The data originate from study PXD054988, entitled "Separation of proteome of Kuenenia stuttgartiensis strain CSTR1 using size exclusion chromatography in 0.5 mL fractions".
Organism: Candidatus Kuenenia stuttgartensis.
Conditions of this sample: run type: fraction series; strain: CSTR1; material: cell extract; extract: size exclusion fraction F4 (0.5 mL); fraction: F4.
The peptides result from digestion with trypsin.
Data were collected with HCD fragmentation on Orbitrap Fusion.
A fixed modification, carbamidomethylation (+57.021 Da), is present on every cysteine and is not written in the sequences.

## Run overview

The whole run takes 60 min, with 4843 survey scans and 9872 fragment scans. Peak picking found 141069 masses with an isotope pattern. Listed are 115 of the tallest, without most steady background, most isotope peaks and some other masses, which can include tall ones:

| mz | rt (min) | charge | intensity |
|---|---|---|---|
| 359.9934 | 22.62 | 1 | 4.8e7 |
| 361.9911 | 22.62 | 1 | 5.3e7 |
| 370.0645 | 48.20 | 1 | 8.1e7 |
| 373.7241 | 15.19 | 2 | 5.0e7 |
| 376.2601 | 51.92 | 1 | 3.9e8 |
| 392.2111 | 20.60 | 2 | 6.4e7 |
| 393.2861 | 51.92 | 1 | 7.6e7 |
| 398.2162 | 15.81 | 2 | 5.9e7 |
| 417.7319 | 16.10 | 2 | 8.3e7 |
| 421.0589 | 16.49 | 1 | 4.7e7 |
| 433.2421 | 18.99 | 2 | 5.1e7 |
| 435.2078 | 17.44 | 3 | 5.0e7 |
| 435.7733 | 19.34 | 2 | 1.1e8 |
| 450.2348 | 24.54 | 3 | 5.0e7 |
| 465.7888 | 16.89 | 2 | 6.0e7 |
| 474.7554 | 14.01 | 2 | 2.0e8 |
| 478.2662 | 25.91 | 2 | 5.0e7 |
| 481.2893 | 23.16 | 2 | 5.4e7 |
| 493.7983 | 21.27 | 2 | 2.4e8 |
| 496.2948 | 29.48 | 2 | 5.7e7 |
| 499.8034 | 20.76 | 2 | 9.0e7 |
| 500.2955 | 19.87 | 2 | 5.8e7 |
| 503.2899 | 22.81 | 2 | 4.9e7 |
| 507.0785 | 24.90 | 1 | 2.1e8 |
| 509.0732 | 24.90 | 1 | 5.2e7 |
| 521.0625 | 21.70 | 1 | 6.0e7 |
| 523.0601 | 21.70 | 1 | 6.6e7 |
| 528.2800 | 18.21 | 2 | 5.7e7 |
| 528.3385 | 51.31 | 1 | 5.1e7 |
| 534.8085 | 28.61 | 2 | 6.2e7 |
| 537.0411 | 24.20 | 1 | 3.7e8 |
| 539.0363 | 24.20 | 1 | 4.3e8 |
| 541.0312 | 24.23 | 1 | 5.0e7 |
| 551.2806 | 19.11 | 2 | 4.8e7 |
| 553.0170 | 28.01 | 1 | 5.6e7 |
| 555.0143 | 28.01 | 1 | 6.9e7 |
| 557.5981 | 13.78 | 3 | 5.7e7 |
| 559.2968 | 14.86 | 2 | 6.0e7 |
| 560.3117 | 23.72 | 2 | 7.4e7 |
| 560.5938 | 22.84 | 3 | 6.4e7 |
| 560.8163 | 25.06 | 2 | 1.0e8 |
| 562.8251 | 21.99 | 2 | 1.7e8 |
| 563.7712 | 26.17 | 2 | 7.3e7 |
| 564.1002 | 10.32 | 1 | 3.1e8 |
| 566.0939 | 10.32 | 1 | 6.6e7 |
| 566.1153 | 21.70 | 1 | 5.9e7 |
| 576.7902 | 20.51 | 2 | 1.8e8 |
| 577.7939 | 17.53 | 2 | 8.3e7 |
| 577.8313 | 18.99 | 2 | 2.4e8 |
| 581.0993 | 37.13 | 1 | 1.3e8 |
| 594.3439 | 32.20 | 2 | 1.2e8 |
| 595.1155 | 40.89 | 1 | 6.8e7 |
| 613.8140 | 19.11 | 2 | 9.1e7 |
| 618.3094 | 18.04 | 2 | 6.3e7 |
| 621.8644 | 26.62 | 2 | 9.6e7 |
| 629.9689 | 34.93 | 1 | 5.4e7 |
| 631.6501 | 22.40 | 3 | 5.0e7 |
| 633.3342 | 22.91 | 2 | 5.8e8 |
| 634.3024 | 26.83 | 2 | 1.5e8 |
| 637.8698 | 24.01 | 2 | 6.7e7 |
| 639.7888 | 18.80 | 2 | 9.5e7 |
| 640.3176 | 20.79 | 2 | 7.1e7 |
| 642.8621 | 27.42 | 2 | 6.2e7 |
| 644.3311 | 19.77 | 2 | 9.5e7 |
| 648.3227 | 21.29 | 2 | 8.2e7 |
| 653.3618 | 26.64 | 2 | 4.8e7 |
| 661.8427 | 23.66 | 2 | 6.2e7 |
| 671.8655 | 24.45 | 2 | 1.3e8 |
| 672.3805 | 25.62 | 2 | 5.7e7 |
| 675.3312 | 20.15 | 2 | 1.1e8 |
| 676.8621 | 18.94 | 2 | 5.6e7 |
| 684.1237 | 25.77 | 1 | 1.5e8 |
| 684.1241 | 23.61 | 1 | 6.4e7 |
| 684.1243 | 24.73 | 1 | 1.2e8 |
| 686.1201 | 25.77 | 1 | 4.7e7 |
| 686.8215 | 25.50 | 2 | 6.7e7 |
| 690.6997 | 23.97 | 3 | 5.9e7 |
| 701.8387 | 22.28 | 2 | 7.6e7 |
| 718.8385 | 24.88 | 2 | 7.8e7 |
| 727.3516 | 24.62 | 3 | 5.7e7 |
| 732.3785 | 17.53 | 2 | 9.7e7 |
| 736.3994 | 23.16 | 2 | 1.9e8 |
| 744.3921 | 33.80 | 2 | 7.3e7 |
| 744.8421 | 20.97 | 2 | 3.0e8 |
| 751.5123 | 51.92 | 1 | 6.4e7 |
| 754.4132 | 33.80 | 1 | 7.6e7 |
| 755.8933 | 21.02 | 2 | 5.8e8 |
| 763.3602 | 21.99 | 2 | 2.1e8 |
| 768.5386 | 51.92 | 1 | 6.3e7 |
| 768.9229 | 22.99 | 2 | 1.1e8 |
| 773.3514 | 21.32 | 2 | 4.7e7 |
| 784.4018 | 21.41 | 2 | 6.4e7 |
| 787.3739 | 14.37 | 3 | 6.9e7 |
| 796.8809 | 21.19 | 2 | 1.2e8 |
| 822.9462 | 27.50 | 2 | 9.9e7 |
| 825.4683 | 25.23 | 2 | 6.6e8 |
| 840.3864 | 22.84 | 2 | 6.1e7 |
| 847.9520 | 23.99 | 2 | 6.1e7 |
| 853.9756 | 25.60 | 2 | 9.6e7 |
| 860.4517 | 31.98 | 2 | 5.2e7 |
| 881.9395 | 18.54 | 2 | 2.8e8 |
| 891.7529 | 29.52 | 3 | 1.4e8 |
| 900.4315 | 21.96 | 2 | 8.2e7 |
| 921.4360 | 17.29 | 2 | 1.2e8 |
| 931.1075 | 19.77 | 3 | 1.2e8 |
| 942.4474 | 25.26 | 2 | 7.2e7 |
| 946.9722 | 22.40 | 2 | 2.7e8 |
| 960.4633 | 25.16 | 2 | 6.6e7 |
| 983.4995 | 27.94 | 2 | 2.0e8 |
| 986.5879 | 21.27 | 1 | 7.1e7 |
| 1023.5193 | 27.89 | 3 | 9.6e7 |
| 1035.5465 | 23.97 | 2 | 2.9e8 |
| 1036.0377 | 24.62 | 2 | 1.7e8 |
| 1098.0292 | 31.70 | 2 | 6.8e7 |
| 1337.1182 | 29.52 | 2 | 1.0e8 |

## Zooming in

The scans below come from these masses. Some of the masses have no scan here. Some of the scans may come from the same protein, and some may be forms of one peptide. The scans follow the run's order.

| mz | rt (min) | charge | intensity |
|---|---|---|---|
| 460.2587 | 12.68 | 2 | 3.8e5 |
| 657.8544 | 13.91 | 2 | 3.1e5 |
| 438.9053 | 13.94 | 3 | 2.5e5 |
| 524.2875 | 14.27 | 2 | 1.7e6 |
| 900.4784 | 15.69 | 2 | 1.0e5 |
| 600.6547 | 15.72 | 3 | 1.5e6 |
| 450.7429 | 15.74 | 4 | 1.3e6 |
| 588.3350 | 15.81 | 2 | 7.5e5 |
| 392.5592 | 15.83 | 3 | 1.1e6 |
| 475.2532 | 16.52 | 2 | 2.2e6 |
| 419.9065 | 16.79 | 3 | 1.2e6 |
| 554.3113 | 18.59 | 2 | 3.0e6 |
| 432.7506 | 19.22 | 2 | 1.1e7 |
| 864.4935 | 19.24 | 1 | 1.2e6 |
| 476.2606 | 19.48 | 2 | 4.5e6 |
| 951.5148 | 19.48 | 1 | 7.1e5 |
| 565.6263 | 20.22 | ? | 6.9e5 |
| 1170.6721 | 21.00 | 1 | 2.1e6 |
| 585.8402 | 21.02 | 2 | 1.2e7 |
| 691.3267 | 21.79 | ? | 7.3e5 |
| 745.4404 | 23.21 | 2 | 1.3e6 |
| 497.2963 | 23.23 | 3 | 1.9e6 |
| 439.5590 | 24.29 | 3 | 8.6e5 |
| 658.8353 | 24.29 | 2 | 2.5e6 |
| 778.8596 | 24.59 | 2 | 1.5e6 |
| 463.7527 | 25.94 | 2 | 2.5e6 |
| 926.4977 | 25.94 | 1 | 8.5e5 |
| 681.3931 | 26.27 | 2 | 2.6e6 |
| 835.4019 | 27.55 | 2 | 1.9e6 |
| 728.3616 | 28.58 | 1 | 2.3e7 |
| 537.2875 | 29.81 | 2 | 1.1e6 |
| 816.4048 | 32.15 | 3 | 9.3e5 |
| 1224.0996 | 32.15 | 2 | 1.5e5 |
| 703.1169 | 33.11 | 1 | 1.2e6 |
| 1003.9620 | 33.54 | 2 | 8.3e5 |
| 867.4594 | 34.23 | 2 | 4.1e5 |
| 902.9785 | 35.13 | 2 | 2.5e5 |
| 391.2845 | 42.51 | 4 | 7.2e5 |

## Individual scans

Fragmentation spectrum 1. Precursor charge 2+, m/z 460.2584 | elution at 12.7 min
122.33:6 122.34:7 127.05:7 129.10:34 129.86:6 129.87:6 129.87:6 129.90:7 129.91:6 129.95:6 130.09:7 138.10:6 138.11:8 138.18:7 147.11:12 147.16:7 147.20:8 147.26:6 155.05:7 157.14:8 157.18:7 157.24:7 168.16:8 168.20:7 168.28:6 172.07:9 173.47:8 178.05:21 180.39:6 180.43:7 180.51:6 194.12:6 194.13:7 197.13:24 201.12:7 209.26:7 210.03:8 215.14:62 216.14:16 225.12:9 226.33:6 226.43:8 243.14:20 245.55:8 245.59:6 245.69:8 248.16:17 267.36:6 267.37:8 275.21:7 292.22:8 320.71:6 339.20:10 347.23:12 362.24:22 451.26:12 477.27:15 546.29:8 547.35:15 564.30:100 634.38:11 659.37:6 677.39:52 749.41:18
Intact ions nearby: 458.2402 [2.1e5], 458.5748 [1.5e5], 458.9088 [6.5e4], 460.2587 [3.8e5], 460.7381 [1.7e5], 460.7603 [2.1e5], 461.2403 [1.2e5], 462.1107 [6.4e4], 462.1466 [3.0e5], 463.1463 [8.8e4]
Putative peptide: ELISDSKK
P(correct): 99%
Protein: DNA topoisomerase 1 (topA, Q1PYZ6, Kuenenia stuttgartiensis)
Ions assigned: y1 = 147.11; y2 = 275.21; y3 = 362.24; y4 = 477.27; y5 = 564.30; y6 = 677.39; y6²⁺ = 339.20; b2 = 243.14; y1-H2O = 129.10; y1-NH3 = 130.09; y5-H2O = 546.29; y6-H2O = 659.37; b2-H2O = 225.12; a2 = 215.14; prec-H2O²⁺ = 451.26; IS internal = 201.12; SK internal = 216.14
Looks chimeric with: GNDSSIVTK/2 at m/z 460.74, with b2 = 172.07; y2 = 248.16; y3 = 347.23; y5 = 547.35; y6 = 634.38; y7 = 749.41

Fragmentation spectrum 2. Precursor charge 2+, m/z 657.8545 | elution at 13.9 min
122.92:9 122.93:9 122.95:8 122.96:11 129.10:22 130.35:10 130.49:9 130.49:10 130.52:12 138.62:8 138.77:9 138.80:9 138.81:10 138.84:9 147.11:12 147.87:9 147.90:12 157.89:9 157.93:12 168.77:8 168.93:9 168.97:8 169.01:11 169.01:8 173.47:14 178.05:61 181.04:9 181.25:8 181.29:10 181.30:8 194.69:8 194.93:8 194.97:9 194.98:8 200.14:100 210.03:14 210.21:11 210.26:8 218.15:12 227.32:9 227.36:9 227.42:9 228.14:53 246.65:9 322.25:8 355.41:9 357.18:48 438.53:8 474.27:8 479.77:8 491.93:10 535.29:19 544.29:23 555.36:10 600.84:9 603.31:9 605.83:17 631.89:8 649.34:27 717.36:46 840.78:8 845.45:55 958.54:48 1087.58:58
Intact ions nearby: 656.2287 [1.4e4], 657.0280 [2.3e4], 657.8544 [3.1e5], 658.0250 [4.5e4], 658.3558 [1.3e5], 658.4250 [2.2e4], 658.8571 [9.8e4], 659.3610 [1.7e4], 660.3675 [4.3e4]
Putative peptide: NIEIKNEQQAK
P(correct): 99%
Protein: DNA topoisomerase 1 (topA, Q1PYZ6, Kuenenia stuttgartiensis)
Ions assigned: y1 = 147.11; y2 = 218.15; y4 = 474.27; y5 = 603.31; y6 = 717.36; y7 = 845.45; y8 = 958.54; y8²⁺ = 479.77; y9 = 1087.58; y9²⁺ = 544.29; y10²⁺ = 600.84; b2 = 228.14; b3 = 357.18; y1-H2O = 129.10; y9-H2O²⁺ = 535.29; a2 = 200.14; prec-NH3²⁺ = 649.34

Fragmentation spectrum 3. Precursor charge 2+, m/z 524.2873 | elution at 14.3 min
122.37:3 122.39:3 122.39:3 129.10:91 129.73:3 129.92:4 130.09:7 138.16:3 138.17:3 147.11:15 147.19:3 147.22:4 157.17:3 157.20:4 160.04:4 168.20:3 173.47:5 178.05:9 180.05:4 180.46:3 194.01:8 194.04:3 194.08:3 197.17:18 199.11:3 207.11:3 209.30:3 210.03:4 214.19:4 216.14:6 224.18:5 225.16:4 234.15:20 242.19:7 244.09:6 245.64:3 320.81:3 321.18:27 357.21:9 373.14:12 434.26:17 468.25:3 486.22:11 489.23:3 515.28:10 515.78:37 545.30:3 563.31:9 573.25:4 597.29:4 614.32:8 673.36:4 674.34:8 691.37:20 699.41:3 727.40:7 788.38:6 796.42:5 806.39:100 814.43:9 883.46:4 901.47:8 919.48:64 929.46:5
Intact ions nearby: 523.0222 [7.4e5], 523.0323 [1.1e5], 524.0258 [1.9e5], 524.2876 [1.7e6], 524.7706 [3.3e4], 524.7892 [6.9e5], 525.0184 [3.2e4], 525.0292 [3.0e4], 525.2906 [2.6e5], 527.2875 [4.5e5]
Putative peptide: KIDQELSSK
P(correct): 99%
Protein: ATP synthase subunit alpha (atpA, Q1Q3H2, Kuenenia stuttgartiensis)
Ions assigned: y1 = 147.11; y2 = 234.15; y3 = 321.18; y4 = 434.26; y5 = 563.31; y6 = 691.37; y7 = 806.39; y8 = 919.48; b2 = 242.19; b3 = 357.21; b5 = 614.32; b6 = 727.40; b7 = 814.43; b8 = 901.47; y1-H2O = 129.10; y1-NH3 = 130.09; y2-H2O = 216.14; y5-H2O = 545.30; y6-H2O = 673.36; y6-NH3 = 674.34; y7-H2O = 788.38; b2-H2O = 224.18; b2-NH3 = 225.16; b4-NH3 = 468.25; b5-NH3 = 597.29; b7-H2O = 796.42; b8-H2O = 883.46; a2 = 214.19; a6 = 699.41; prec-H2O²⁺ = 515.28; prec-NH3²⁺ = 515.78; DQ internal = 244.09; DQE internal = 373.14; IDQE internal = 486.22

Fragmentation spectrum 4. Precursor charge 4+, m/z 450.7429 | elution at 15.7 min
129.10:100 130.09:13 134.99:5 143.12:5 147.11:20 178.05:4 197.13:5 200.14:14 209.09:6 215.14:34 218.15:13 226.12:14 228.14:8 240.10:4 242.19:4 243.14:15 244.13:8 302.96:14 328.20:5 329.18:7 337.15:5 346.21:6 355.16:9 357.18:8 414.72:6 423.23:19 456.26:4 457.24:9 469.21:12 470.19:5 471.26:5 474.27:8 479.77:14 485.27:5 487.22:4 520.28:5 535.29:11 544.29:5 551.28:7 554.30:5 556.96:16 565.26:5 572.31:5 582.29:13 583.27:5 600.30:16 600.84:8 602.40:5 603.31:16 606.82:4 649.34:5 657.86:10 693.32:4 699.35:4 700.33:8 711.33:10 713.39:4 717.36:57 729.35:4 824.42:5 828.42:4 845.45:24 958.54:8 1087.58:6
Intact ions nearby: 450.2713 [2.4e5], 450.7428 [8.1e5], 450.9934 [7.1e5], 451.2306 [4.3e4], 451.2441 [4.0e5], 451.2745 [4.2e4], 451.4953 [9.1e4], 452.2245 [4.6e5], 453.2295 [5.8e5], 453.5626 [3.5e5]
Compared with scan 2, the neutral mass is about 485.25 Da heavier. Shared peaks include that scan's y5, y6, y7, y8, y8²⁺, y9, y9²⁺ and y10²⁺. Shifted by that mass: scan 2's b2 to 713.39 (b6 here).
Putative peptide: LEDKNIEIKNEQQAK
P(correct): 99%
Protein: DNA topoisomerase 1 (topA, Q1PYZ6, Kuenenia stuttgartiensis)
Ions assigned: y1 = 147.11; y2 = 218.15; y3 = 346.21; y4 = 474.27; y5 = 603.31; y6 = 717.36; y7 = 845.45; y7²⁺ = 423.23; y8 = 958.54; y8²⁺ = 479.77; y9 = 1087.58; y9²⁺ = 544.29; y10²⁺ = 600.84; y11²⁺ = 657.86; b2 = 243.14; b5 = 600.30; b6 = 713.39; y1-H2O = 129.10; y1-NH3 = 130.09; y2-H2O = 200.14; y3-H2O = 328.20; y3-NH3 = 329.18; y4-H2O = 456.26; y4-NH3 = 457.24; y6-H2O = 699.35; y6-NH3 = 700.33; y7-NH3 = 828.42; y7-NH3²⁺ = 414.72; y8-NH3²⁺ = 471.26; y9-H2O²⁺ = 535.29; y11-NH3²⁺ = 649.34; b5-H2O = 582.29; b5-NH3 = 583.27; b7-H2O = 824.42; a2 = 215.14; a5 = 572.31; NI internal = 228.14; IK internal = 242.19; DK internal = 244.13; NIE internal = 357.18; KNIE internal = 485.27; EDKN internal = 487.22

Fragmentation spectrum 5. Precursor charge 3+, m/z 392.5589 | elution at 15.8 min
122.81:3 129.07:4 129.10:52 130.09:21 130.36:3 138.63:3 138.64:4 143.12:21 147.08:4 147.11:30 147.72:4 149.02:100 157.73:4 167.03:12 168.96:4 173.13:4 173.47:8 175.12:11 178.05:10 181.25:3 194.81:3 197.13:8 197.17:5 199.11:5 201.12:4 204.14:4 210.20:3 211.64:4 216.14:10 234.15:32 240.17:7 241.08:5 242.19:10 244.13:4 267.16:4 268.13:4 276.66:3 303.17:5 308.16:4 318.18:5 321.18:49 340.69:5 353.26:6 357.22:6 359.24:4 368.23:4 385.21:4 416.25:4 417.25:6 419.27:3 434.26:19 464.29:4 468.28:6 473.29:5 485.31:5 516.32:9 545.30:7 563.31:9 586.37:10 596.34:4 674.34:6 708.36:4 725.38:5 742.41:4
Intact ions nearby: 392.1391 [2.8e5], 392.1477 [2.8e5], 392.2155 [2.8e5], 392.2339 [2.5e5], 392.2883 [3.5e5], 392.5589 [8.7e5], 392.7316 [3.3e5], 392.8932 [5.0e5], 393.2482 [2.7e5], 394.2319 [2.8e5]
Against scan 3, the neutral mass is about 128.09 Da heavier. Recurring here: that scan's y1, y2, y3, y4 and y5. Moved by the same mass: scan 3's b3 to 485.31 (b4 here), b5 to 742.41 (b6 here).
Putative peptide: KKIDQELSSK
P(correct): 99%
Protein: ATP synthase subunit alpha (atpA, Q1Q3H2, Kuenenia stuttgartiensis)
Ions assigned: y1 = 147.11; y2 = 234.15; y3 = 321.18; y4 = 434.26; y5 = 563.31; b2²⁺ = 129.10; b4 = 485.31; b6 = 742.41; y1-NH3 = 130.09; y2-H2O = 216.14; y3-H2O = 303.17; y4-H2O = 416.25; y5-H2O = 545.30; y6-NH3 = 674.34; b2-NH3 = 240.17; b3-NH3 = 353.26; b4-NH3 = 468.28; b5-NH3 = 596.34; b6-NH3 = 725.38; LS-CO internal = 173.13; LS internal = 201.12; KI internal = 242.19; KID internal = 357.22

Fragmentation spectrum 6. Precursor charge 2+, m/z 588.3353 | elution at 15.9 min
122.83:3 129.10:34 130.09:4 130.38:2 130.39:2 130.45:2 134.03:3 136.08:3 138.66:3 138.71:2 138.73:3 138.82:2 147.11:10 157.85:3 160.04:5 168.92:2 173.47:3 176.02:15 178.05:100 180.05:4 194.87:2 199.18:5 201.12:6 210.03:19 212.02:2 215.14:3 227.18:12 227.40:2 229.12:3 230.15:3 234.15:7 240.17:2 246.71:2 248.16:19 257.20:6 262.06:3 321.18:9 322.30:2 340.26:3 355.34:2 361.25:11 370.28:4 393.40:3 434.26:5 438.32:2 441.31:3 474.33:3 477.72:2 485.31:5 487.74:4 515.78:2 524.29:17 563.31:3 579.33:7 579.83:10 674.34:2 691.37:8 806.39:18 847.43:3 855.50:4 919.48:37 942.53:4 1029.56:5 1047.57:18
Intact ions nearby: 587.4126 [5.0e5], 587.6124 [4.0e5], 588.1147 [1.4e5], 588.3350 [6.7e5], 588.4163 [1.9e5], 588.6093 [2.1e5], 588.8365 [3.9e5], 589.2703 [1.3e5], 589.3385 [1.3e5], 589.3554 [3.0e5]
Same neutral mass as scan 5, at another charge and at about the same time. The peaks in common include that scan's b4, y1, y2, y3, y4 and y5.
Putative peptide: KKIDQELSSK
P(correct): 99%
Protein: ATP synthase subunit alpha (atpA, Q1Q3H2, Kuenenia stuttgartiensis)
Ions assigned: y1 = 147.11; y2 = 234.15; y3 = 321.18; y4 = 434.26; y5 = 563.31; y6 = 691.37; y7 = 806.39; y8 = 919.48; y9 = 1047.57; y9²⁺ = 524.29; b2 = 257.20; b3 = 370.28; b4 = 485.31; b7 = 855.50; b8 = 942.53; b9 = 1029.56; y1-H2O = 129.10; y1-NH3 = 130.09; y6-NH3 = 674.34; y9-NH3²⁺ = 515.78; b2-NH3 = 240.17; prec-H2O²⁺ = 579.33; prec-NH3²⁺ = 579.83

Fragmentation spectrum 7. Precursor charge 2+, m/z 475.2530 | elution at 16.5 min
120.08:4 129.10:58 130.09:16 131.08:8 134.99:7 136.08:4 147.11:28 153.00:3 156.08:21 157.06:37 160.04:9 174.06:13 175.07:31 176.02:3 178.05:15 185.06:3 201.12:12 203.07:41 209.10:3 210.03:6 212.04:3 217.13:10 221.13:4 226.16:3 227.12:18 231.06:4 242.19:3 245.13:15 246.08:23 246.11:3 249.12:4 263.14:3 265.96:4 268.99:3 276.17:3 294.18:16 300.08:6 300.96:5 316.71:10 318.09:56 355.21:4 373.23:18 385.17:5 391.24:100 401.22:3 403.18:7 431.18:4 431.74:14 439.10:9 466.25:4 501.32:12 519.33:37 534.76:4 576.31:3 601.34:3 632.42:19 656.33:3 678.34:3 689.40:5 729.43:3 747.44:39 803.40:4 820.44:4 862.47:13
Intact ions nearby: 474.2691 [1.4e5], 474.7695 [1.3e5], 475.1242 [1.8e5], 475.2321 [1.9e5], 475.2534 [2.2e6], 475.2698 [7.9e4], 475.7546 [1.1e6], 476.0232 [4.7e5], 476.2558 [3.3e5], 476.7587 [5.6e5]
Putative peptide: SDDIKPFK
P(correct): 99%
Protein: DNA topoisomerase 1 (topA, Q1PYZ6, Kuenenia stuttgartiensis)
Ions assigned: y1 = 147.11; y2 = 294.18; y3 = 391.24; y4 = 519.33; y5 = 632.42; y5²⁺ = 316.71; y6 = 747.44; y7 = 862.47; y7²⁺ = 431.74; b2 = 203.07; b3 = 318.09; b4 = 431.18; b6 = 656.33; b7 = 803.40; y1-H2O = 129.10; y1-NH3 = 130.09; y2-H2O = 276.17; y3-H2O = 373.23; y4-H2O = 501.32; y6-H2O = 729.43; b2-H2O = 185.06; b3-H2O = 300.08; a2 = 175.07; a4 = 403.18; prec-H2O²⁺ = 466.25; PF-CO internal = 217.13; KP internal = 226.16; DD internal = 231.06; IK internal = 242.19; PF internal = 245.13; imm. F = 120.08

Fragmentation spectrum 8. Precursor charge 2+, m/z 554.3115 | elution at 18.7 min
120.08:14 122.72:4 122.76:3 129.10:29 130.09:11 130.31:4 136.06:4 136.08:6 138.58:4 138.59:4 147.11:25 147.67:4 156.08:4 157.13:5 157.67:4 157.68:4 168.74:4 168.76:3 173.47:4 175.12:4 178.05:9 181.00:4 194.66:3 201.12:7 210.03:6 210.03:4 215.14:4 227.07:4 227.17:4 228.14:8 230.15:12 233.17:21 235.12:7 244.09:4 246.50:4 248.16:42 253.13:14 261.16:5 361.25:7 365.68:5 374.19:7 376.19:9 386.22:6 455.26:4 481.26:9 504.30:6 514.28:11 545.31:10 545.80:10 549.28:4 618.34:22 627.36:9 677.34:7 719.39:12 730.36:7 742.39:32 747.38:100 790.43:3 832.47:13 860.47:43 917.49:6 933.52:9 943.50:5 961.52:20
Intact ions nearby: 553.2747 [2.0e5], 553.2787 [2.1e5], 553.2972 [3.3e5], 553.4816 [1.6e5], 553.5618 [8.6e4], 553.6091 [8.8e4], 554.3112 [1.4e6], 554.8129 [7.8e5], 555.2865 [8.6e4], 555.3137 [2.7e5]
Putative peptide: RVTFNEITK
P(correct): 99%
Protein: DNA topoisomerase 1 (topA, Q1PYZ6, Kuenenia stuttgartiensis)
Ions assigned: y1 = 147.11; y2 = 248.16; y3 = 361.25; b4 = 504.30; b5 = 618.34; b6 = 747.38; b6²⁺ = 374.19; b7 = 860.47; b8 = 961.52; b8²⁺ = 481.26; y1-H2O = 129.10; y1-NH3 = 130.09; y2-H2O = 230.15; b6-NH3 = 730.36; b6-NH3²⁺ = 365.68; b8-H2O = 943.50; a6 = 719.39; a7 = 832.47; a8 = 933.52; prec-H2O²⁺ = 545.31; prec-NH3²⁺ = 545.80; VT internal = 201.12; IT internal = 215.14; NE internal = 244.09; imm. F = 120.08

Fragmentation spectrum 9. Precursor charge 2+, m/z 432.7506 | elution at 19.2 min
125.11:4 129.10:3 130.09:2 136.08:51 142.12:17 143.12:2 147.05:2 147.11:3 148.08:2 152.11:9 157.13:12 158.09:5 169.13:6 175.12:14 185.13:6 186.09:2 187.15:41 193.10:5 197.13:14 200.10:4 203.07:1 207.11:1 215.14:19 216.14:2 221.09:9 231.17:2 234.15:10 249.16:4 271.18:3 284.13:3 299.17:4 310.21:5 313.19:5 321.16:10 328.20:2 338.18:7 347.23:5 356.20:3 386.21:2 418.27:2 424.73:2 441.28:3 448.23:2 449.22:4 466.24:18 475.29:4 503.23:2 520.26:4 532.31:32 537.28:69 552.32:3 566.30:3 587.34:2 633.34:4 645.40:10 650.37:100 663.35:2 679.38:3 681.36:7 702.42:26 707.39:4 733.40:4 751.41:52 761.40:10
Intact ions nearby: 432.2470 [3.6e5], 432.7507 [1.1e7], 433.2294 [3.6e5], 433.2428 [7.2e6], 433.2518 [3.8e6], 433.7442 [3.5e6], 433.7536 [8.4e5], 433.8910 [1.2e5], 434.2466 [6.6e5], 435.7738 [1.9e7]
Putative peptide: LTLAQYR
P(correct): 98%
Protein: ATP synthase subunit alpha (atpA, Q1Q3H2, Kuenenia stuttgartiensis)
Ions assigned: y1 = 175.12; y2 = 338.18; y3 = 466.24; y4 = 537.28; y5 = 650.37; y6 = 751.41; b2 = 215.14; y1-NH3 = 158.09; y2-NH3 = 321.16; y3-H2O = 448.23; y3-NH3 = 449.22; y4-NH3 = 520.26; y5-NH3 = 633.34; y6-H2O = 733.40; b2-H2O = 197.13; b3-H2O = 310.21; a2 = 187.15; LA-CO internal = 157.13; LA internal = 185.13; AQ internal = 200.10; LAQ internal = 313.19; imm. Y = 136.08

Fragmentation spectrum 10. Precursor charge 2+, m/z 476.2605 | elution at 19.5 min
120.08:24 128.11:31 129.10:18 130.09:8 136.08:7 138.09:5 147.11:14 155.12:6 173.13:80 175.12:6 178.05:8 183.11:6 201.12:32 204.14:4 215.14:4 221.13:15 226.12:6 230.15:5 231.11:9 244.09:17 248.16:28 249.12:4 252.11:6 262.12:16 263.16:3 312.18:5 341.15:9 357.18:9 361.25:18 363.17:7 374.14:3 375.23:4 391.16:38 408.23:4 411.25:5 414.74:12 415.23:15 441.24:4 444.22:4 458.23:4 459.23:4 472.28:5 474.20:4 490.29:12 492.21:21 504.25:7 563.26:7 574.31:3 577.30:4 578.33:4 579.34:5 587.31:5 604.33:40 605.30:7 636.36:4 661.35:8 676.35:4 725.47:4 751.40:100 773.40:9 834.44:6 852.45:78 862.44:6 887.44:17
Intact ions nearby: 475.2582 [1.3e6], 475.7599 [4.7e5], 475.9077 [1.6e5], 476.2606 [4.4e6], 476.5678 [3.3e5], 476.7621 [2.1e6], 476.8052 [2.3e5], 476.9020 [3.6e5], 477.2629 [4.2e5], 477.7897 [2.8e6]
Compared with scan 8, this peptide measures about 156.10 Da lighter. Shared peaks include that scan's y1, y2 and y3.
Putative peptide: VTFNEITK
P(correct): 99%
Protein: DNA topoisomerase 1 (topA, Q1PYZ6, Kuenenia stuttgartiensis)
Ions assigned: y1 = 147.11; y2 = 248.16; y3 = 361.25; y4 = 490.29; y5 = 604.33; y6 = 751.40; y7 = 852.45; b2 = 201.12; y1-H2O = 129.10; y1-NH3 = 130.09; y2-H2O = 230.15; y4-H2O = 472.28; y5-NH3 = 587.31; y7-H2O = 834.44; b2-H2O = 183.11; b4-H2O = 444.22; a2 = 173.13; IT internal = 215.14; TF-CO internal = 221.13; TF-H2O internal = 231.11; NE internal = 244.09; TF internal = 249.12; FN internal = 262.12; NEI internal = 357.18; TFN internal = 363.17; FNE internal = 391.16; NEIT internal = 458.23; TFNE internal = 492.21; FNEI internal = 504.25; imm. F = 120.08

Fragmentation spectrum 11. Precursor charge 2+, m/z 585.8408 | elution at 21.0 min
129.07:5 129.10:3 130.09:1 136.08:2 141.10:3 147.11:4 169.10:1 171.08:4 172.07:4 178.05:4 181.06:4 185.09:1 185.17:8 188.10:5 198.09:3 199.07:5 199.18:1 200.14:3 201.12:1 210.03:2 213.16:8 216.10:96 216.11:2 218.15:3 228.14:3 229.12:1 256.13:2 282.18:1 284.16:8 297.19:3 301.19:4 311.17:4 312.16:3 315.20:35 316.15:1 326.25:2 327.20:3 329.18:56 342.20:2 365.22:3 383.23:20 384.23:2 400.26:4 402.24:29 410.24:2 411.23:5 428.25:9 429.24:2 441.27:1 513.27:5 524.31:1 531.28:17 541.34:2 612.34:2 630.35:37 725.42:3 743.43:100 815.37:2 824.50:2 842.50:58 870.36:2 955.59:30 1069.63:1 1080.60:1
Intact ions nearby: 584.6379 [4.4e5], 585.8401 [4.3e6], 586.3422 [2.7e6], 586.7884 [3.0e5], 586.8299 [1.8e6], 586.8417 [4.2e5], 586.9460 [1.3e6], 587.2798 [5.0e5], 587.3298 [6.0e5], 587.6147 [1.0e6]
Putative peptide: TNLVIVESPAK
P(correct): 99%
Protein: DNA topoisomerase 1 (topA, Q1PYZ6, Kuenenia stuttgartiensis)
Ions assigned: y1 = 147.11; y2 = 218.15; y3 = 315.20; y4 = 402.24; y5 = 531.28; y6 = 630.35; y7 = 743.43; y8 = 842.50; y9 = 955.59; y10 = 1069.63; b2 = 216.10; b3 = 329.18; b4 = 428.25; b5 = 541.34; y1-H2O = 129.10; y1-NH3 = 130.09; y2-H2O = 200.14; y2-NH3 = 201.12; y3-H2O = 297.19; y4-H2O = 384.23; y5-H2O = 513.27; y6-H2O = 612.34; y7-H2O = 725.42; y8-H2O = 824.50; b2-H2O = 198.09; b2-NH3 = 199.07; b3-H2O = 311.17; b3-NH3 = 312.16; b4-H2O = 410.24; b4-NH3 = 411.23; b5-NH3 = 524.31; a2 = 188.10; a3 = 301.19; a4 = 400.26; PA-CO internal = 141.10; PA internal = 169.10; SP internal = 185.09; LV-CO internal = 185.17; LV internal = 213.16; NL internal = 228.14; VE internal = 229.12; SPA internal = 256.13; VES internal = 316.15; LVI internal = 326.25; NLV internal = 327.20; IVE internal = 342.20; IVES internal = 429.24; VIVE internal = 441.27

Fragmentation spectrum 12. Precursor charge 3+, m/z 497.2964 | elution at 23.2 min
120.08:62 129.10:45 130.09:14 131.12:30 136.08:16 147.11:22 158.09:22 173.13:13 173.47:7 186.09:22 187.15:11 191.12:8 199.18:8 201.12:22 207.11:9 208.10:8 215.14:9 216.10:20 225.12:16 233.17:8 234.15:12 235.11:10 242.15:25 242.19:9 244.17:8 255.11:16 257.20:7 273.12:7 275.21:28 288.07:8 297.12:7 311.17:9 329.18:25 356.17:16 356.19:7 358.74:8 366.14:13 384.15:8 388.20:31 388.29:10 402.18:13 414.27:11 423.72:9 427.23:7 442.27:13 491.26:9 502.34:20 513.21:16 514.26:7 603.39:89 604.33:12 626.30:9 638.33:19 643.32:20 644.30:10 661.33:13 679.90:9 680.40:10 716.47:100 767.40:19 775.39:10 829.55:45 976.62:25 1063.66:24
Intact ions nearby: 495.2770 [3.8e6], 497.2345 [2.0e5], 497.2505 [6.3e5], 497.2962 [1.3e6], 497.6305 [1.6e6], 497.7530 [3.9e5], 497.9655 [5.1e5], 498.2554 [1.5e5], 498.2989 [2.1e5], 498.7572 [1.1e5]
Putative peptide: LQNASFIITNIKK
P(correct): 99%
Protein: DNA topoisomerase 1 (topA, Q1PYZ6, Kuenenia stuttgartiensis)
Ions assigned: y1 = 147.11; y2 = 275.21; y3 = 388.29; y4 = 502.34; y5 = 603.39; y6 = 716.47; y6²⁺ = 358.74; y7 = 829.55; y8 = 976.62; y9 = 1063.66; b2 = 242.15; b3 = 356.19; b4 = 427.23; b5 = 514.26; b6 = 661.33; y1-H2O = 129.10; y1-NH3 = 130.09; y2-H2O = 257.20; y12-H2O²⁺ = 679.90; y12-NH3²⁺ = 680.40; b2-NH3 = 225.12; b6-H2O = 643.32; b6-NH3 = 644.30; NA-CO internal = 158.09; NA internal = 186.09; IT-CO internal = 187.15; SF-CO internal = 207.11; IT internal = 215.14; TN internal = 216.10; SF internal = 235.11; IK internal = 242.19; NAS-H2O internal = 255.11; NAS internal = 273.12; ITN-H2O internal = 311.17; ITN internal = 329.18; IITN internal = 442.27; imm. F = 120.08

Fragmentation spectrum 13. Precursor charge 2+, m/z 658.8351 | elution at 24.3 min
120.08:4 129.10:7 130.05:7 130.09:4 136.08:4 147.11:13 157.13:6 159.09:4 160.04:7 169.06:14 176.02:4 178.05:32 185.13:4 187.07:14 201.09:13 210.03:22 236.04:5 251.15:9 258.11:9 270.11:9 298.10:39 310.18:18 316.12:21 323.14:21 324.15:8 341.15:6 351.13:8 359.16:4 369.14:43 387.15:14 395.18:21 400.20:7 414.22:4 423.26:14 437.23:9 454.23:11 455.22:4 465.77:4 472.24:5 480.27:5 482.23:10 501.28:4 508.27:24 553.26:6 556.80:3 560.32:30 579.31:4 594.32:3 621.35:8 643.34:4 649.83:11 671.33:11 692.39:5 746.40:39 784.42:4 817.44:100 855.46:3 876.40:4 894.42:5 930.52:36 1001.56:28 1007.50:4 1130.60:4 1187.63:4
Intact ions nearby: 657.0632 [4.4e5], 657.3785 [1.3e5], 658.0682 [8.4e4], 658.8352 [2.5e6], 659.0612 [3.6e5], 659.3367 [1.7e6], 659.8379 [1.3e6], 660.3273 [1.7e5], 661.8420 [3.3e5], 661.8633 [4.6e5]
Putative peptide: EGEAIAWHLYK
P(correct): 99%
Protein: DNA topoisomerase 1 (topA, Q1PYZ6, Kuenenia stuttgartiensis)
Ions assigned: y1 = 147.11; y2 = 310.18; y3 = 423.26; y4 = 560.32; y5 = 746.40; y6 = 817.44; y7 = 930.52; y7²⁺ = 465.77; y8 = 1001.56; y8²⁺ = 501.28; y9 = 1130.60; y10 = 1187.63; y10²⁺ = 594.32; b2 = 187.07; b3 = 316.12; b4 = 387.15; b8 = 894.42; b9 = 1007.50; y1-H2O = 129.10; y1-NH3 = 130.09; y9-H2O²⁺ = 556.80; b2-H2O = 169.06; b3-H2O = 298.10; b4-H2O = 369.14; b5-H2O = 482.23; b6-H2O = 553.26; b8-H2O = 876.40; a4 = 359.16; prec-H2O²⁺ = 649.83; AI-CO internal = 157.13; AI internal = 185.13; EA internal = 201.09; HL internal = 251.15; GEA internal = 258.11; WH internal = 324.15; AWH internal = 395.18; HLY internal = 414.22; WHL internal = 437.23; IAWH internal = 508.27; imm. Y = 136.08; imm. W = 159.09

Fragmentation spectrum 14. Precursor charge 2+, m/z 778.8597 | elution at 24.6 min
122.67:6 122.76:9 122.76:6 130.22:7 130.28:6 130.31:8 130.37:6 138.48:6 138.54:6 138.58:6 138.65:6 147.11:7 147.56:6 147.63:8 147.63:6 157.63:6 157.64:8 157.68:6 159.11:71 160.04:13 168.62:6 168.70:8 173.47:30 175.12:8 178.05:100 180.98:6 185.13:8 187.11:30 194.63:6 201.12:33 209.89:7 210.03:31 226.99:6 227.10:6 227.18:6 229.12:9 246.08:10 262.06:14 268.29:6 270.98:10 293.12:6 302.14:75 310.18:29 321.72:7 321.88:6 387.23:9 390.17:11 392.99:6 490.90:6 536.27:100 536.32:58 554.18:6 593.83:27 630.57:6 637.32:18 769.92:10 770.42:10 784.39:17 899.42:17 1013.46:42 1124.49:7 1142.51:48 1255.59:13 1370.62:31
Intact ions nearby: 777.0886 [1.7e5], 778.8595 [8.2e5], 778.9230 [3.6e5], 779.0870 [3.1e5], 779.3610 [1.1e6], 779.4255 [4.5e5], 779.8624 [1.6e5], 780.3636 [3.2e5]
Putative peptide: SVDIENDFTPEYK
P(correct): 99%
Protein: DNA topoisomerase 1 (topA, Q1PYZ6, Kuenenia stuttgartiensis)
Ions assigned: y1 = 147.11; y2 = 310.18; y4 = 536.27; y5 = 637.32; y6 = 784.39; y7 = 899.42; y8 = 1013.46; y9 = 1142.51; y10 = 1255.59; y11 = 1370.62; b2 = 187.11; b3 = 302.14; y9-H2O = 1124.49; a2 = 159.11; DI-CO internal = 201.12; PE internal = 227.10; DI internal = 229.12; PEY internal = 390.17

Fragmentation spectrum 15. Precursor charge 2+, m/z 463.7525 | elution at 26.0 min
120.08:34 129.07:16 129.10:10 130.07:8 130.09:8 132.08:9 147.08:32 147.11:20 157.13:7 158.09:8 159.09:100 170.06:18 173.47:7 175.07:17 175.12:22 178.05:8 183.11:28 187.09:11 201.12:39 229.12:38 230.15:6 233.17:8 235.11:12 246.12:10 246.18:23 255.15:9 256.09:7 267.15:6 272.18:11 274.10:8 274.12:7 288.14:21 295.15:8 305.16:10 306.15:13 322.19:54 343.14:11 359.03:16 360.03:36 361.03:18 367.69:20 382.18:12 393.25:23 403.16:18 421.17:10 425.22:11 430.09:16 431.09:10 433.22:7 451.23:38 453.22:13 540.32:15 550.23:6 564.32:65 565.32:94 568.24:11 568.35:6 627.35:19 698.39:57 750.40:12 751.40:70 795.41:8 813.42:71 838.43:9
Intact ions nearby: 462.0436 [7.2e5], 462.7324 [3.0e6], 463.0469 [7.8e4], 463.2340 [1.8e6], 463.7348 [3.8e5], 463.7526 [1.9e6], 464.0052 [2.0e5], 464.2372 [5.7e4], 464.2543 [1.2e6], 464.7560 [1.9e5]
Putative peptide: LDASFFVK
P(correct): 99%
Protein: DNA topoisomerase 1 (topA, Q1PYZ6, Kuenenia stuttgartiensis)
Ions assigned: y1 = 147.11; y2 = 246.18; y3 = 393.25; y4 = 540.32; y5 = 627.35; y6 = 698.39; y7 = 813.42; b2 = 229.12; y1-H2O = 129.10; y1-NH3 = 130.09; y7-H2O = 795.41; a2 = 201.12; DAS-H2O internal = 256.09; DAS internal = 274.10; ASF-H2O internal = 288.14; ASF internal = 306.15; SFF internal = 382.18; DASF internal = 421.17; ASFF internal = 453.22; imm. F = 120.08

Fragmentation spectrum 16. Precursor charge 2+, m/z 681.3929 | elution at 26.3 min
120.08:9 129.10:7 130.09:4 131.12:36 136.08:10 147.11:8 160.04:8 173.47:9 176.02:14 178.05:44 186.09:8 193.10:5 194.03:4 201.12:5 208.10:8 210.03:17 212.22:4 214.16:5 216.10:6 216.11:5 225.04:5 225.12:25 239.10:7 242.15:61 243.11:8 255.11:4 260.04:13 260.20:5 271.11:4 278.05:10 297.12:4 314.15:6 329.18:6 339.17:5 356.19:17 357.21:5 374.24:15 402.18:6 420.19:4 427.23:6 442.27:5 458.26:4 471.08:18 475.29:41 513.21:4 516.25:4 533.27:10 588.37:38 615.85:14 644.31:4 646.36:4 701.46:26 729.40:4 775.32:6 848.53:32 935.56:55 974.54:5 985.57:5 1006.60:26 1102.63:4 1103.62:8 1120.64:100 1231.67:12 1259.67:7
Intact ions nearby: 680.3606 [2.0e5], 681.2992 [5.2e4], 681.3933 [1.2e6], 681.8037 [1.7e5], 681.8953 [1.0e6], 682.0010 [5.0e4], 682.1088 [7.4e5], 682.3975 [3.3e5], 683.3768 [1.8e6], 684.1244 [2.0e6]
Relative to scan 12, this peptide measures about 128.10 Da lighter. Recurring here: scan 12's b2, b3, b4 and y1. Moved by the same mass: scan 12's y3 to 260.20 (y2 here), y4 to 374.24 (y3 here), y5 to 475.29 (y4 here), y6 to 588.37 (y5 here), y7 to 701.46 (y6 here).
Putative peptide: LQNASFIITNIK
P(correct): 99%
Protein: DNA topoisomerase 1 (topA, Q1PYZ6, Kuenenia stuttgartiensis)
Ions assigned: y1 = 147.11; y2 = 260.20; y3 = 374.24; y4 = 475.29; y5 = 588.37; y6 = 701.46; y7 = 848.53; y8 = 935.56; y9 = 1006.60; y10 = 1120.64; b2 = 242.15; b3 = 356.19; b4 = 427.23; y1-H2O = 129.10; y1-NH3 = 130.09; y3-NH3 = 357.21; y4-NH3 = 458.26; y10-H2O = 1102.63; y10-NH3 = 1103.62; y11-NH3 = 1231.67; y11-H2O²⁺ = 615.85; b2-NH3 = 225.12; b3-NH3 = 339.17; b6-NH3 = 644.31; a2 = 214.16; NA internal = 186.09; TN internal = 216.10; QN internal = 243.11; QNA internal = 314.15; ITN internal = 329.18; NASF internal = 420.19; IITN internal = 442.27; imm. F = 120.08

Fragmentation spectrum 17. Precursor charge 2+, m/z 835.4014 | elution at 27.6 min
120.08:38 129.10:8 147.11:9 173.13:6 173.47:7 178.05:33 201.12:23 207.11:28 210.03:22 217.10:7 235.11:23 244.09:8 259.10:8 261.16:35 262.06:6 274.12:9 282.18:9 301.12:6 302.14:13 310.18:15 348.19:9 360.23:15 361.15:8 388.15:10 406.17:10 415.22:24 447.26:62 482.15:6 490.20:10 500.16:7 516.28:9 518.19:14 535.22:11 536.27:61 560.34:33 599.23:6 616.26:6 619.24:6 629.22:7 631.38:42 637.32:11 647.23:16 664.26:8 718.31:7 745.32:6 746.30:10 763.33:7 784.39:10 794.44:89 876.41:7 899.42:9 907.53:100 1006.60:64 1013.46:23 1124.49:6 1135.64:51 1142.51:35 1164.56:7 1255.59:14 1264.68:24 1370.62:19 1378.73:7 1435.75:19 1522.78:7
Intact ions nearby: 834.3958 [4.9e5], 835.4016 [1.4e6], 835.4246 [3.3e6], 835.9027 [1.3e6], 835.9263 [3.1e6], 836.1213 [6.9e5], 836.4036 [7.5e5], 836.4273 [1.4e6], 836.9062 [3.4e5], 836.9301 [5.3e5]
Compared with scan 14, the neutral mass is about 113.08 Da heavier. Shared peaks include scan 14's y4, y5, y6, y7, y8, y9, y10 and y11. Shifted by that mass: that scan's b3 to 415.22 (b4 here).
Putative peptide: LSVDIENDFTPEYK
P(correct): 99%
Protein: DNA topoisomerase 1 (topA, Q1PYZ6, Kuenenia stuttgartiensis)
Ions assigned: y1 = 147.11; y2 = 310.18; y4 = 536.27; y5 = 637.32; y6 = 784.39; y7 = 899.42; y8 = 1013.46; y9 = 1142.51; y10 = 1255.59; y11 = 1370.62; b2 = 201.12; b4 = 415.22; y1-H2O = 129.10; y9-H2O = 1124.49; b3-H2O = 282.18; a2 = 173.13; SVD internal = 302.14; imm. F = 120.08
Looks chimeric with: FSGNEEVIYALSVNK/2 at m/z 835.42, with b2 = 235.11; y2 = 261.16; y3 = 360.23; b4 = 406.17; y4 = 447.26; b5 = 535.22; y5 = 560.34; y6 = 631.38; b6 = 664.26; b7 = 763.33; y7 = 794.44; b8 = 876.41; y8 = 907.53; y9 = 1006.60; y10 = 1135.64; y11 = 1264.68; y12 = 1378.73; y13 = 1435.75; y14 = 1522.78

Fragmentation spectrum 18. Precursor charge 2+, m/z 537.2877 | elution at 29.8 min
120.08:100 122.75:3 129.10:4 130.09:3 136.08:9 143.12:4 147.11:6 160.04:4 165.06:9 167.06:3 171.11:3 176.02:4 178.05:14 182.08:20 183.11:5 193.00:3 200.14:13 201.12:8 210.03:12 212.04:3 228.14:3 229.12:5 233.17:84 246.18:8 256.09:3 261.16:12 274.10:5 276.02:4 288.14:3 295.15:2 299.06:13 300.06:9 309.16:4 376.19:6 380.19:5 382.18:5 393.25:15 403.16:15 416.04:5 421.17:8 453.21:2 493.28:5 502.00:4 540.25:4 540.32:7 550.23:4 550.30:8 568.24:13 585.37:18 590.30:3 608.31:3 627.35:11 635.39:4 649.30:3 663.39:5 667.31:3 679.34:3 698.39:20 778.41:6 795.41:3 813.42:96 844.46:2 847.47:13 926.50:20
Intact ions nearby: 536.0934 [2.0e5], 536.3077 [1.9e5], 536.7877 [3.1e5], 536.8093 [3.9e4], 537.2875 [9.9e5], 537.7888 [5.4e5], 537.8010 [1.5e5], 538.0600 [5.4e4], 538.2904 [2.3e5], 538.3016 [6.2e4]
Compared with scan 15, this peptide measures about 147.07 Da heavier. The peaks in common include scan 15's y1, y2, y3, y4, y5, y6 and y7. Moved by the same mass: scan 15's b2 to 376.19 (b3 here).
Putative peptide: FLDASFFVK
P(correct): 99%
Protein: DNA topoisomerase 1 (topA, Q1PYZ6, Kuenenia stuttgartiensis)
Ions assigned: y1 = 147.11; y2 = 246.18; y3 = 393.25; y4 = 540.32; y5 = 627.35; y6 = 698.39; y7 = 813.42; y8 = 926.50; b2 = 261.16; b3 = 376.19; y1-H2O = 129.10; y1-NH3 = 130.09; y7-H2O = 795.41; a2 = 233.17; LD-CO internal = 201.12; LD internal = 229.12; DAS-H2O internal = 256.09; DAS internal = 274.10; FF internal = 295.15; SFF internal = 382.18; DASF internal = 421.17; ASFF internal = 453.21; imm. F = 120.08

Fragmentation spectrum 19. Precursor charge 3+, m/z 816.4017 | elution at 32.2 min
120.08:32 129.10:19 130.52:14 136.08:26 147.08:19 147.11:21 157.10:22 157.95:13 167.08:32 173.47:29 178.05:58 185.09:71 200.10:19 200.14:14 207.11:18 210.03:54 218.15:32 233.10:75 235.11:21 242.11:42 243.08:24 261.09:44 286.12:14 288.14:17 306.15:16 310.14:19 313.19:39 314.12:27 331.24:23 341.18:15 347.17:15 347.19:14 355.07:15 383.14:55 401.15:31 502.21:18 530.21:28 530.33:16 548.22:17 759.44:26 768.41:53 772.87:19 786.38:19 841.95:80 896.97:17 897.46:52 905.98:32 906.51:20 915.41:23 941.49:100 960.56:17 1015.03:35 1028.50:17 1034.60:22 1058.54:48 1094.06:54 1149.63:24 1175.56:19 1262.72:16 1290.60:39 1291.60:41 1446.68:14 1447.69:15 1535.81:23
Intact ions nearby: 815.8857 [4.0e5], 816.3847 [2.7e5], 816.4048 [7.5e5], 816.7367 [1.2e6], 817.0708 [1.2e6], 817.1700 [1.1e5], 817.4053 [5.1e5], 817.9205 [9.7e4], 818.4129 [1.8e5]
Putative peptide: EMASFAQFGSELDKFTQAQIAK
P(correct): 99%
Protein: ATP synthase subunit alpha (atpA, Q1Q3H2, Kuenenia stuttgartiensis)
Ions assigned: y1 = 147.11; y2 = 218.15; y3 = 331.24; y5 = 530.33; y7 = 759.44; y8 = 906.51; y9 = 1034.60; y10 = 1149.63; y11 = 1262.72; y14 = 1535.81; y14²⁺ = 768.41; y15²⁺ = 841.95; y16²⁺ = 905.98; y17²⁺ = 941.49; y18²⁺ = 1015.03; y19²⁺ = 1058.54; y20²⁺ = 1094.06; b2 = 261.09; y1-H2O = 129.10; y2-H2O = 200.14; y16-H2O²⁺ = 896.97; y16-NH3²⁺ = 897.46; b2-H2O = 243.08; b3-H2O = 314.12; b4-H2O = 401.15; b5-H2O = 548.22; a2 = 233.10; AQ internal = 200.10; SF-CO internal = 207.11; SF internal = 235.11; ASF-H2O internal = 288.14; ASF internal = 306.15; AQI internal = 313.19; FAQ internal = 347.17; imm. F = 120.08
Looks chimeric with: SPGVDFIEEFYAEK/2 at m/z 815.88, with b2 = 185.09; b3 = 242.11; b4 = 341.18; y3 = 347.19; y7 = 915.41; y8 = 1028.50; y10 = 1290.60; y12 = 1446.68

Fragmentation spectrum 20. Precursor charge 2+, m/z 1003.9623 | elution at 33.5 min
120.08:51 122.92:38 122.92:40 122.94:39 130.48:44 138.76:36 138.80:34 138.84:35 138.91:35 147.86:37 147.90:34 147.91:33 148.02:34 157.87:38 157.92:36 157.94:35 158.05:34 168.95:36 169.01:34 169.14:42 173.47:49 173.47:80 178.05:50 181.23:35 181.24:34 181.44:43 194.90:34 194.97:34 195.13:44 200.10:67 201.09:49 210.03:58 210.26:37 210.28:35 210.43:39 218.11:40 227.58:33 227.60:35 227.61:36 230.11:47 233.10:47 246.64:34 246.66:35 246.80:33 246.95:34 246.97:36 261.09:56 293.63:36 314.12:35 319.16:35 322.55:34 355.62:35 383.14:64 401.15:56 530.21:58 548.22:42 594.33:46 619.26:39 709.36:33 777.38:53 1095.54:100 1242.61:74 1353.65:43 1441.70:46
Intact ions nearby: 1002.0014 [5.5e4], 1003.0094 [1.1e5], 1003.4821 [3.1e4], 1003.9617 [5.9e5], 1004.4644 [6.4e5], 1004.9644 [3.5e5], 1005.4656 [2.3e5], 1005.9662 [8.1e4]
Compared with scan 19, this peptide measures about 440.27 Da lighter. Recurring here: scan 19's b2. Moved by the same mass: scan 19's y7 to 319.16 (y3 here), y9 to 594.33 (y5 here), y10 to 709.36 (y6 here), y14 to 1095.54 (y10 here).
Putative peptide: EMASFAQFGSELDKFTQA
P(correct): 90%
Protein: ATP synthase subunit alpha (atpA, Q1Q3H2, Kuenenia stuttgartiensis)
Ions assigned: y2 = 218.11; y3 = 319.16; y5 = 594.33; y6 = 709.36; y10 = 1095.54; y11 = 1242.61; y13 = 1441.70; b2 = 261.09; y2-H2O = 200.10; y2-NH3 = 201.09; y12-NH3 = 1353.65; b3-H2O = 314.12; b4-H2O = 401.15; b5-H2O = 548.22; b6-H2O = 619.26; a2 = 233.10; imm. F = 120.08

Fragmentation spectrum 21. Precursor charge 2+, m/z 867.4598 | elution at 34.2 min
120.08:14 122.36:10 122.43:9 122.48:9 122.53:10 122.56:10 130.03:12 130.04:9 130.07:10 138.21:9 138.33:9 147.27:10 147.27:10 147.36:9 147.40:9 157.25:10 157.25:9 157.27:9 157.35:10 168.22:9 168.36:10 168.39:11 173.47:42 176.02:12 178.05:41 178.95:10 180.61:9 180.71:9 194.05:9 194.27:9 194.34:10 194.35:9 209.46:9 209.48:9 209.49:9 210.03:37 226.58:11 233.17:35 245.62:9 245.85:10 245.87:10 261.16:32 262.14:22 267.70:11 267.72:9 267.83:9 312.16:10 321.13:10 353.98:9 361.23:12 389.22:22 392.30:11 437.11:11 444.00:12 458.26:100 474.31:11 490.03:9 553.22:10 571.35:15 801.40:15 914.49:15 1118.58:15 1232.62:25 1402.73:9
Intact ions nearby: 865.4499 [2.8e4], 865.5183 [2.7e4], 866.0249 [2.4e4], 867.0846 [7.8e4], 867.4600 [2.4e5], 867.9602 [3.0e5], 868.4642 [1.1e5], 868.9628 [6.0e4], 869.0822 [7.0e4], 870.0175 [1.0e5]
Putative peptide: IFAGINGFLDDIPVDK
P(correct): 99%
Protein: ATP synthase subunit alpha (atpA, Q1Q3H2, Kuenenia stuttgartiensis)
Ions assigned: y2 = 262.14; y4 = 458.26; y5 = 571.35; y7 = 801.40; y8 = 914.49; y10 = 1118.58; y11 = 1232.62; y13 = 1402.73; b2 = 261.16; b4 = 389.22; a2 = 233.17; a4 = 361.23; PVD internal = 312.16; imm. F = 120.08

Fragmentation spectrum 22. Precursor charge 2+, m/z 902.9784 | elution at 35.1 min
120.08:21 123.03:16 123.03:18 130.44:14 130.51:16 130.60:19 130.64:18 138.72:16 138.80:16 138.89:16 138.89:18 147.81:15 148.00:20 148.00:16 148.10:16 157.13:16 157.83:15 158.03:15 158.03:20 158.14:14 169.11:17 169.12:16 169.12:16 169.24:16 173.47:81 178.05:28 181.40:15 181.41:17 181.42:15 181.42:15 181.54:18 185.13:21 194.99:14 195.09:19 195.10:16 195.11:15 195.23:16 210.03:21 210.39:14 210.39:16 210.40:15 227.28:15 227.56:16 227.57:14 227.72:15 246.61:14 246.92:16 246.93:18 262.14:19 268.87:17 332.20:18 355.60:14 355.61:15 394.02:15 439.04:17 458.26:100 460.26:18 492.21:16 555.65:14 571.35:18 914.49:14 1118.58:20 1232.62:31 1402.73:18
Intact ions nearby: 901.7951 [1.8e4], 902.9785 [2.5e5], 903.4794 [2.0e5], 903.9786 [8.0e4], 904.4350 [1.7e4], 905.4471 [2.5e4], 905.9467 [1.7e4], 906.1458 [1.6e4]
Compared with scan 21, the neutral mass is about 71.04 Da heavier. Shared peaks include scan 21's y2, y4, y5, y8, y10, y11 and y13. Shifted by that mass: that scan's b2 to 332.20 (b3 here), b4 to 460.26 (b5 here).
Putative peptide: AIFAGINGFLDDIPVDK
P(correct): 99%
Protein: ATP synthase subunit alpha (atpA, Q1Q3H2, Kuenenia stuttgartiensis)
Ions assigned: y2 = 262.14; y4 = 458.26; y5 = 571.35; y8 = 914.49; y10 = 1118.58; y11 = 1232.62; y13 = 1402.73; b2 = 185.13; b3 = 332.20; b5 = 460.26; a2 = 157.13; imm. F = 120.08

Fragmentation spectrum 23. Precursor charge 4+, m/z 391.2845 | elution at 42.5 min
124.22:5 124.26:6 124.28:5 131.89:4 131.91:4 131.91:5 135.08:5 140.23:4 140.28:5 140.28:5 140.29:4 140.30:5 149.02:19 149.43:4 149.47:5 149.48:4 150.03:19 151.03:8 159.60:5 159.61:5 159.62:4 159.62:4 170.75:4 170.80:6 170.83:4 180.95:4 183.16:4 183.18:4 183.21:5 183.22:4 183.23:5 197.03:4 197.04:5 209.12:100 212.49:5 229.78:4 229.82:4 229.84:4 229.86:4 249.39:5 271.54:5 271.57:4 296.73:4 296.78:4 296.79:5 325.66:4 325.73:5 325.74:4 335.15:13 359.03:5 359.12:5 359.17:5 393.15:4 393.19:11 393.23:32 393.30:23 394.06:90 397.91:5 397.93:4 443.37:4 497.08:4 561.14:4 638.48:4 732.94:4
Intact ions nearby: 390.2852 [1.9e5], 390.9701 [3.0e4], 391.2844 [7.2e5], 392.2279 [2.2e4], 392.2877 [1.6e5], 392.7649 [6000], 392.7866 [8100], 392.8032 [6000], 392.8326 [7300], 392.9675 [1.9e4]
Putative peptide: no confident match

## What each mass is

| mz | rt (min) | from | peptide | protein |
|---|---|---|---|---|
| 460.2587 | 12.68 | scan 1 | ELISDSKK | topA |
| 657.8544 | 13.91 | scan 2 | NIEIKNEQQAK | topA |
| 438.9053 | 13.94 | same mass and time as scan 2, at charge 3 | NIEIKNEQQAK | topA |
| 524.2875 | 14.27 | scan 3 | KIDQELSSK | atpA |
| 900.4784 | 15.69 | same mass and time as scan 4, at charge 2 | LEDKNIEIKNEQQAK | topA |
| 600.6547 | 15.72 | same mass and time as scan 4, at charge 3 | LEDKNIEIKNEQQAK | topA |
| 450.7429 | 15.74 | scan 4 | LEDKNIEIKNEQQAK | topA |
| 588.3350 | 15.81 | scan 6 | KKIDQELSSK | atpA |
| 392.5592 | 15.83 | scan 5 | KKIDQELSSK | atpA |
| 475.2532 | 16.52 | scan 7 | SDDIKPFK | topA |
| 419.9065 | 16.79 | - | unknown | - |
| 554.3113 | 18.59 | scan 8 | RVTFNEITK | topA |
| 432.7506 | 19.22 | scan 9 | LTLAQYR | atpA |
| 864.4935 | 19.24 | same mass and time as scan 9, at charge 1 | LTLAQYR | atpA |
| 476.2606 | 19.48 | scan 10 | VTFNEITK | topA |
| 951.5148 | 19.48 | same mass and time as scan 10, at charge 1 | VTFNEITK | topA |
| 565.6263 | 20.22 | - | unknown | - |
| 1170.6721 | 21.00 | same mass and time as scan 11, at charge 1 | TNLVIVESPAK | topA |
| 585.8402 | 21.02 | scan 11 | TNLVIVESPAK | topA |
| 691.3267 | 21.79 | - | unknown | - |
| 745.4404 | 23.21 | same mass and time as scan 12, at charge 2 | LQNASFIITNIKK | topA |
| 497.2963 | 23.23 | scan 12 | LQNASFIITNIKK | topA |
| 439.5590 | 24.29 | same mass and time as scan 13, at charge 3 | EGEAIAWHLYK | topA |
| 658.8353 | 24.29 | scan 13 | EGEAIAWHLYK | topA |
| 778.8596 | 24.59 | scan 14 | SVDIENDFTPEYK | topA |
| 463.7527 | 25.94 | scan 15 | LDASFFVK | topA |
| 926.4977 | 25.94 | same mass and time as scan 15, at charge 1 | LDASFFVK | topA |
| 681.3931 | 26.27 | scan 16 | LQNASFIITNIK | topA |
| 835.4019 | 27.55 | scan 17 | LSVDIENDFTPEYK | topA |
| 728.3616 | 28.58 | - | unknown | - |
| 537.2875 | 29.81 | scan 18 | FLDASFFVK | topA |
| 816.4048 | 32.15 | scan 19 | EMASFAQFGSELDKFTQAQIAK | atpA |
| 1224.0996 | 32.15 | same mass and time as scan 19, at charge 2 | EMASFAQFGSELDKFTQAQIAK | atpA |
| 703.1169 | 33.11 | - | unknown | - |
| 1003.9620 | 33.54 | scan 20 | EMASFAQFGSELDKFTQA | atpA |
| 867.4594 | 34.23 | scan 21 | IFAGINGFLDDIPVDK | atpA |
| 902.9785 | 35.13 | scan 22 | AIFAGINGFLDDIPVDK | atpA |
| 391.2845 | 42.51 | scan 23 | unknown | - |

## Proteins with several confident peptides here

- Scans 1, 2, 4, 7, 8, 10, 11, 12, 13, 14, 15, 16, 17 and 18: 14 peptides of DNA topoisomerase 1 (topA, Q1PYZ6, Kuenenia stuttgartiensis). These scans cover residues 6-16, 23-31, 45-58, 69-76, 89-99, 110-118, 209-216, 222-236 and 242-254 of its 773 residues.
- Scans 3, 5, 6, 9, 19, 20, 21 and 22: 7 peptides of ATP synthase subunit alpha (atpA, Q1Q3H2, Kuenenia stuttgartiensis). These scans cover residues 384-412, 436-452 and 479-488 of its 504 residues.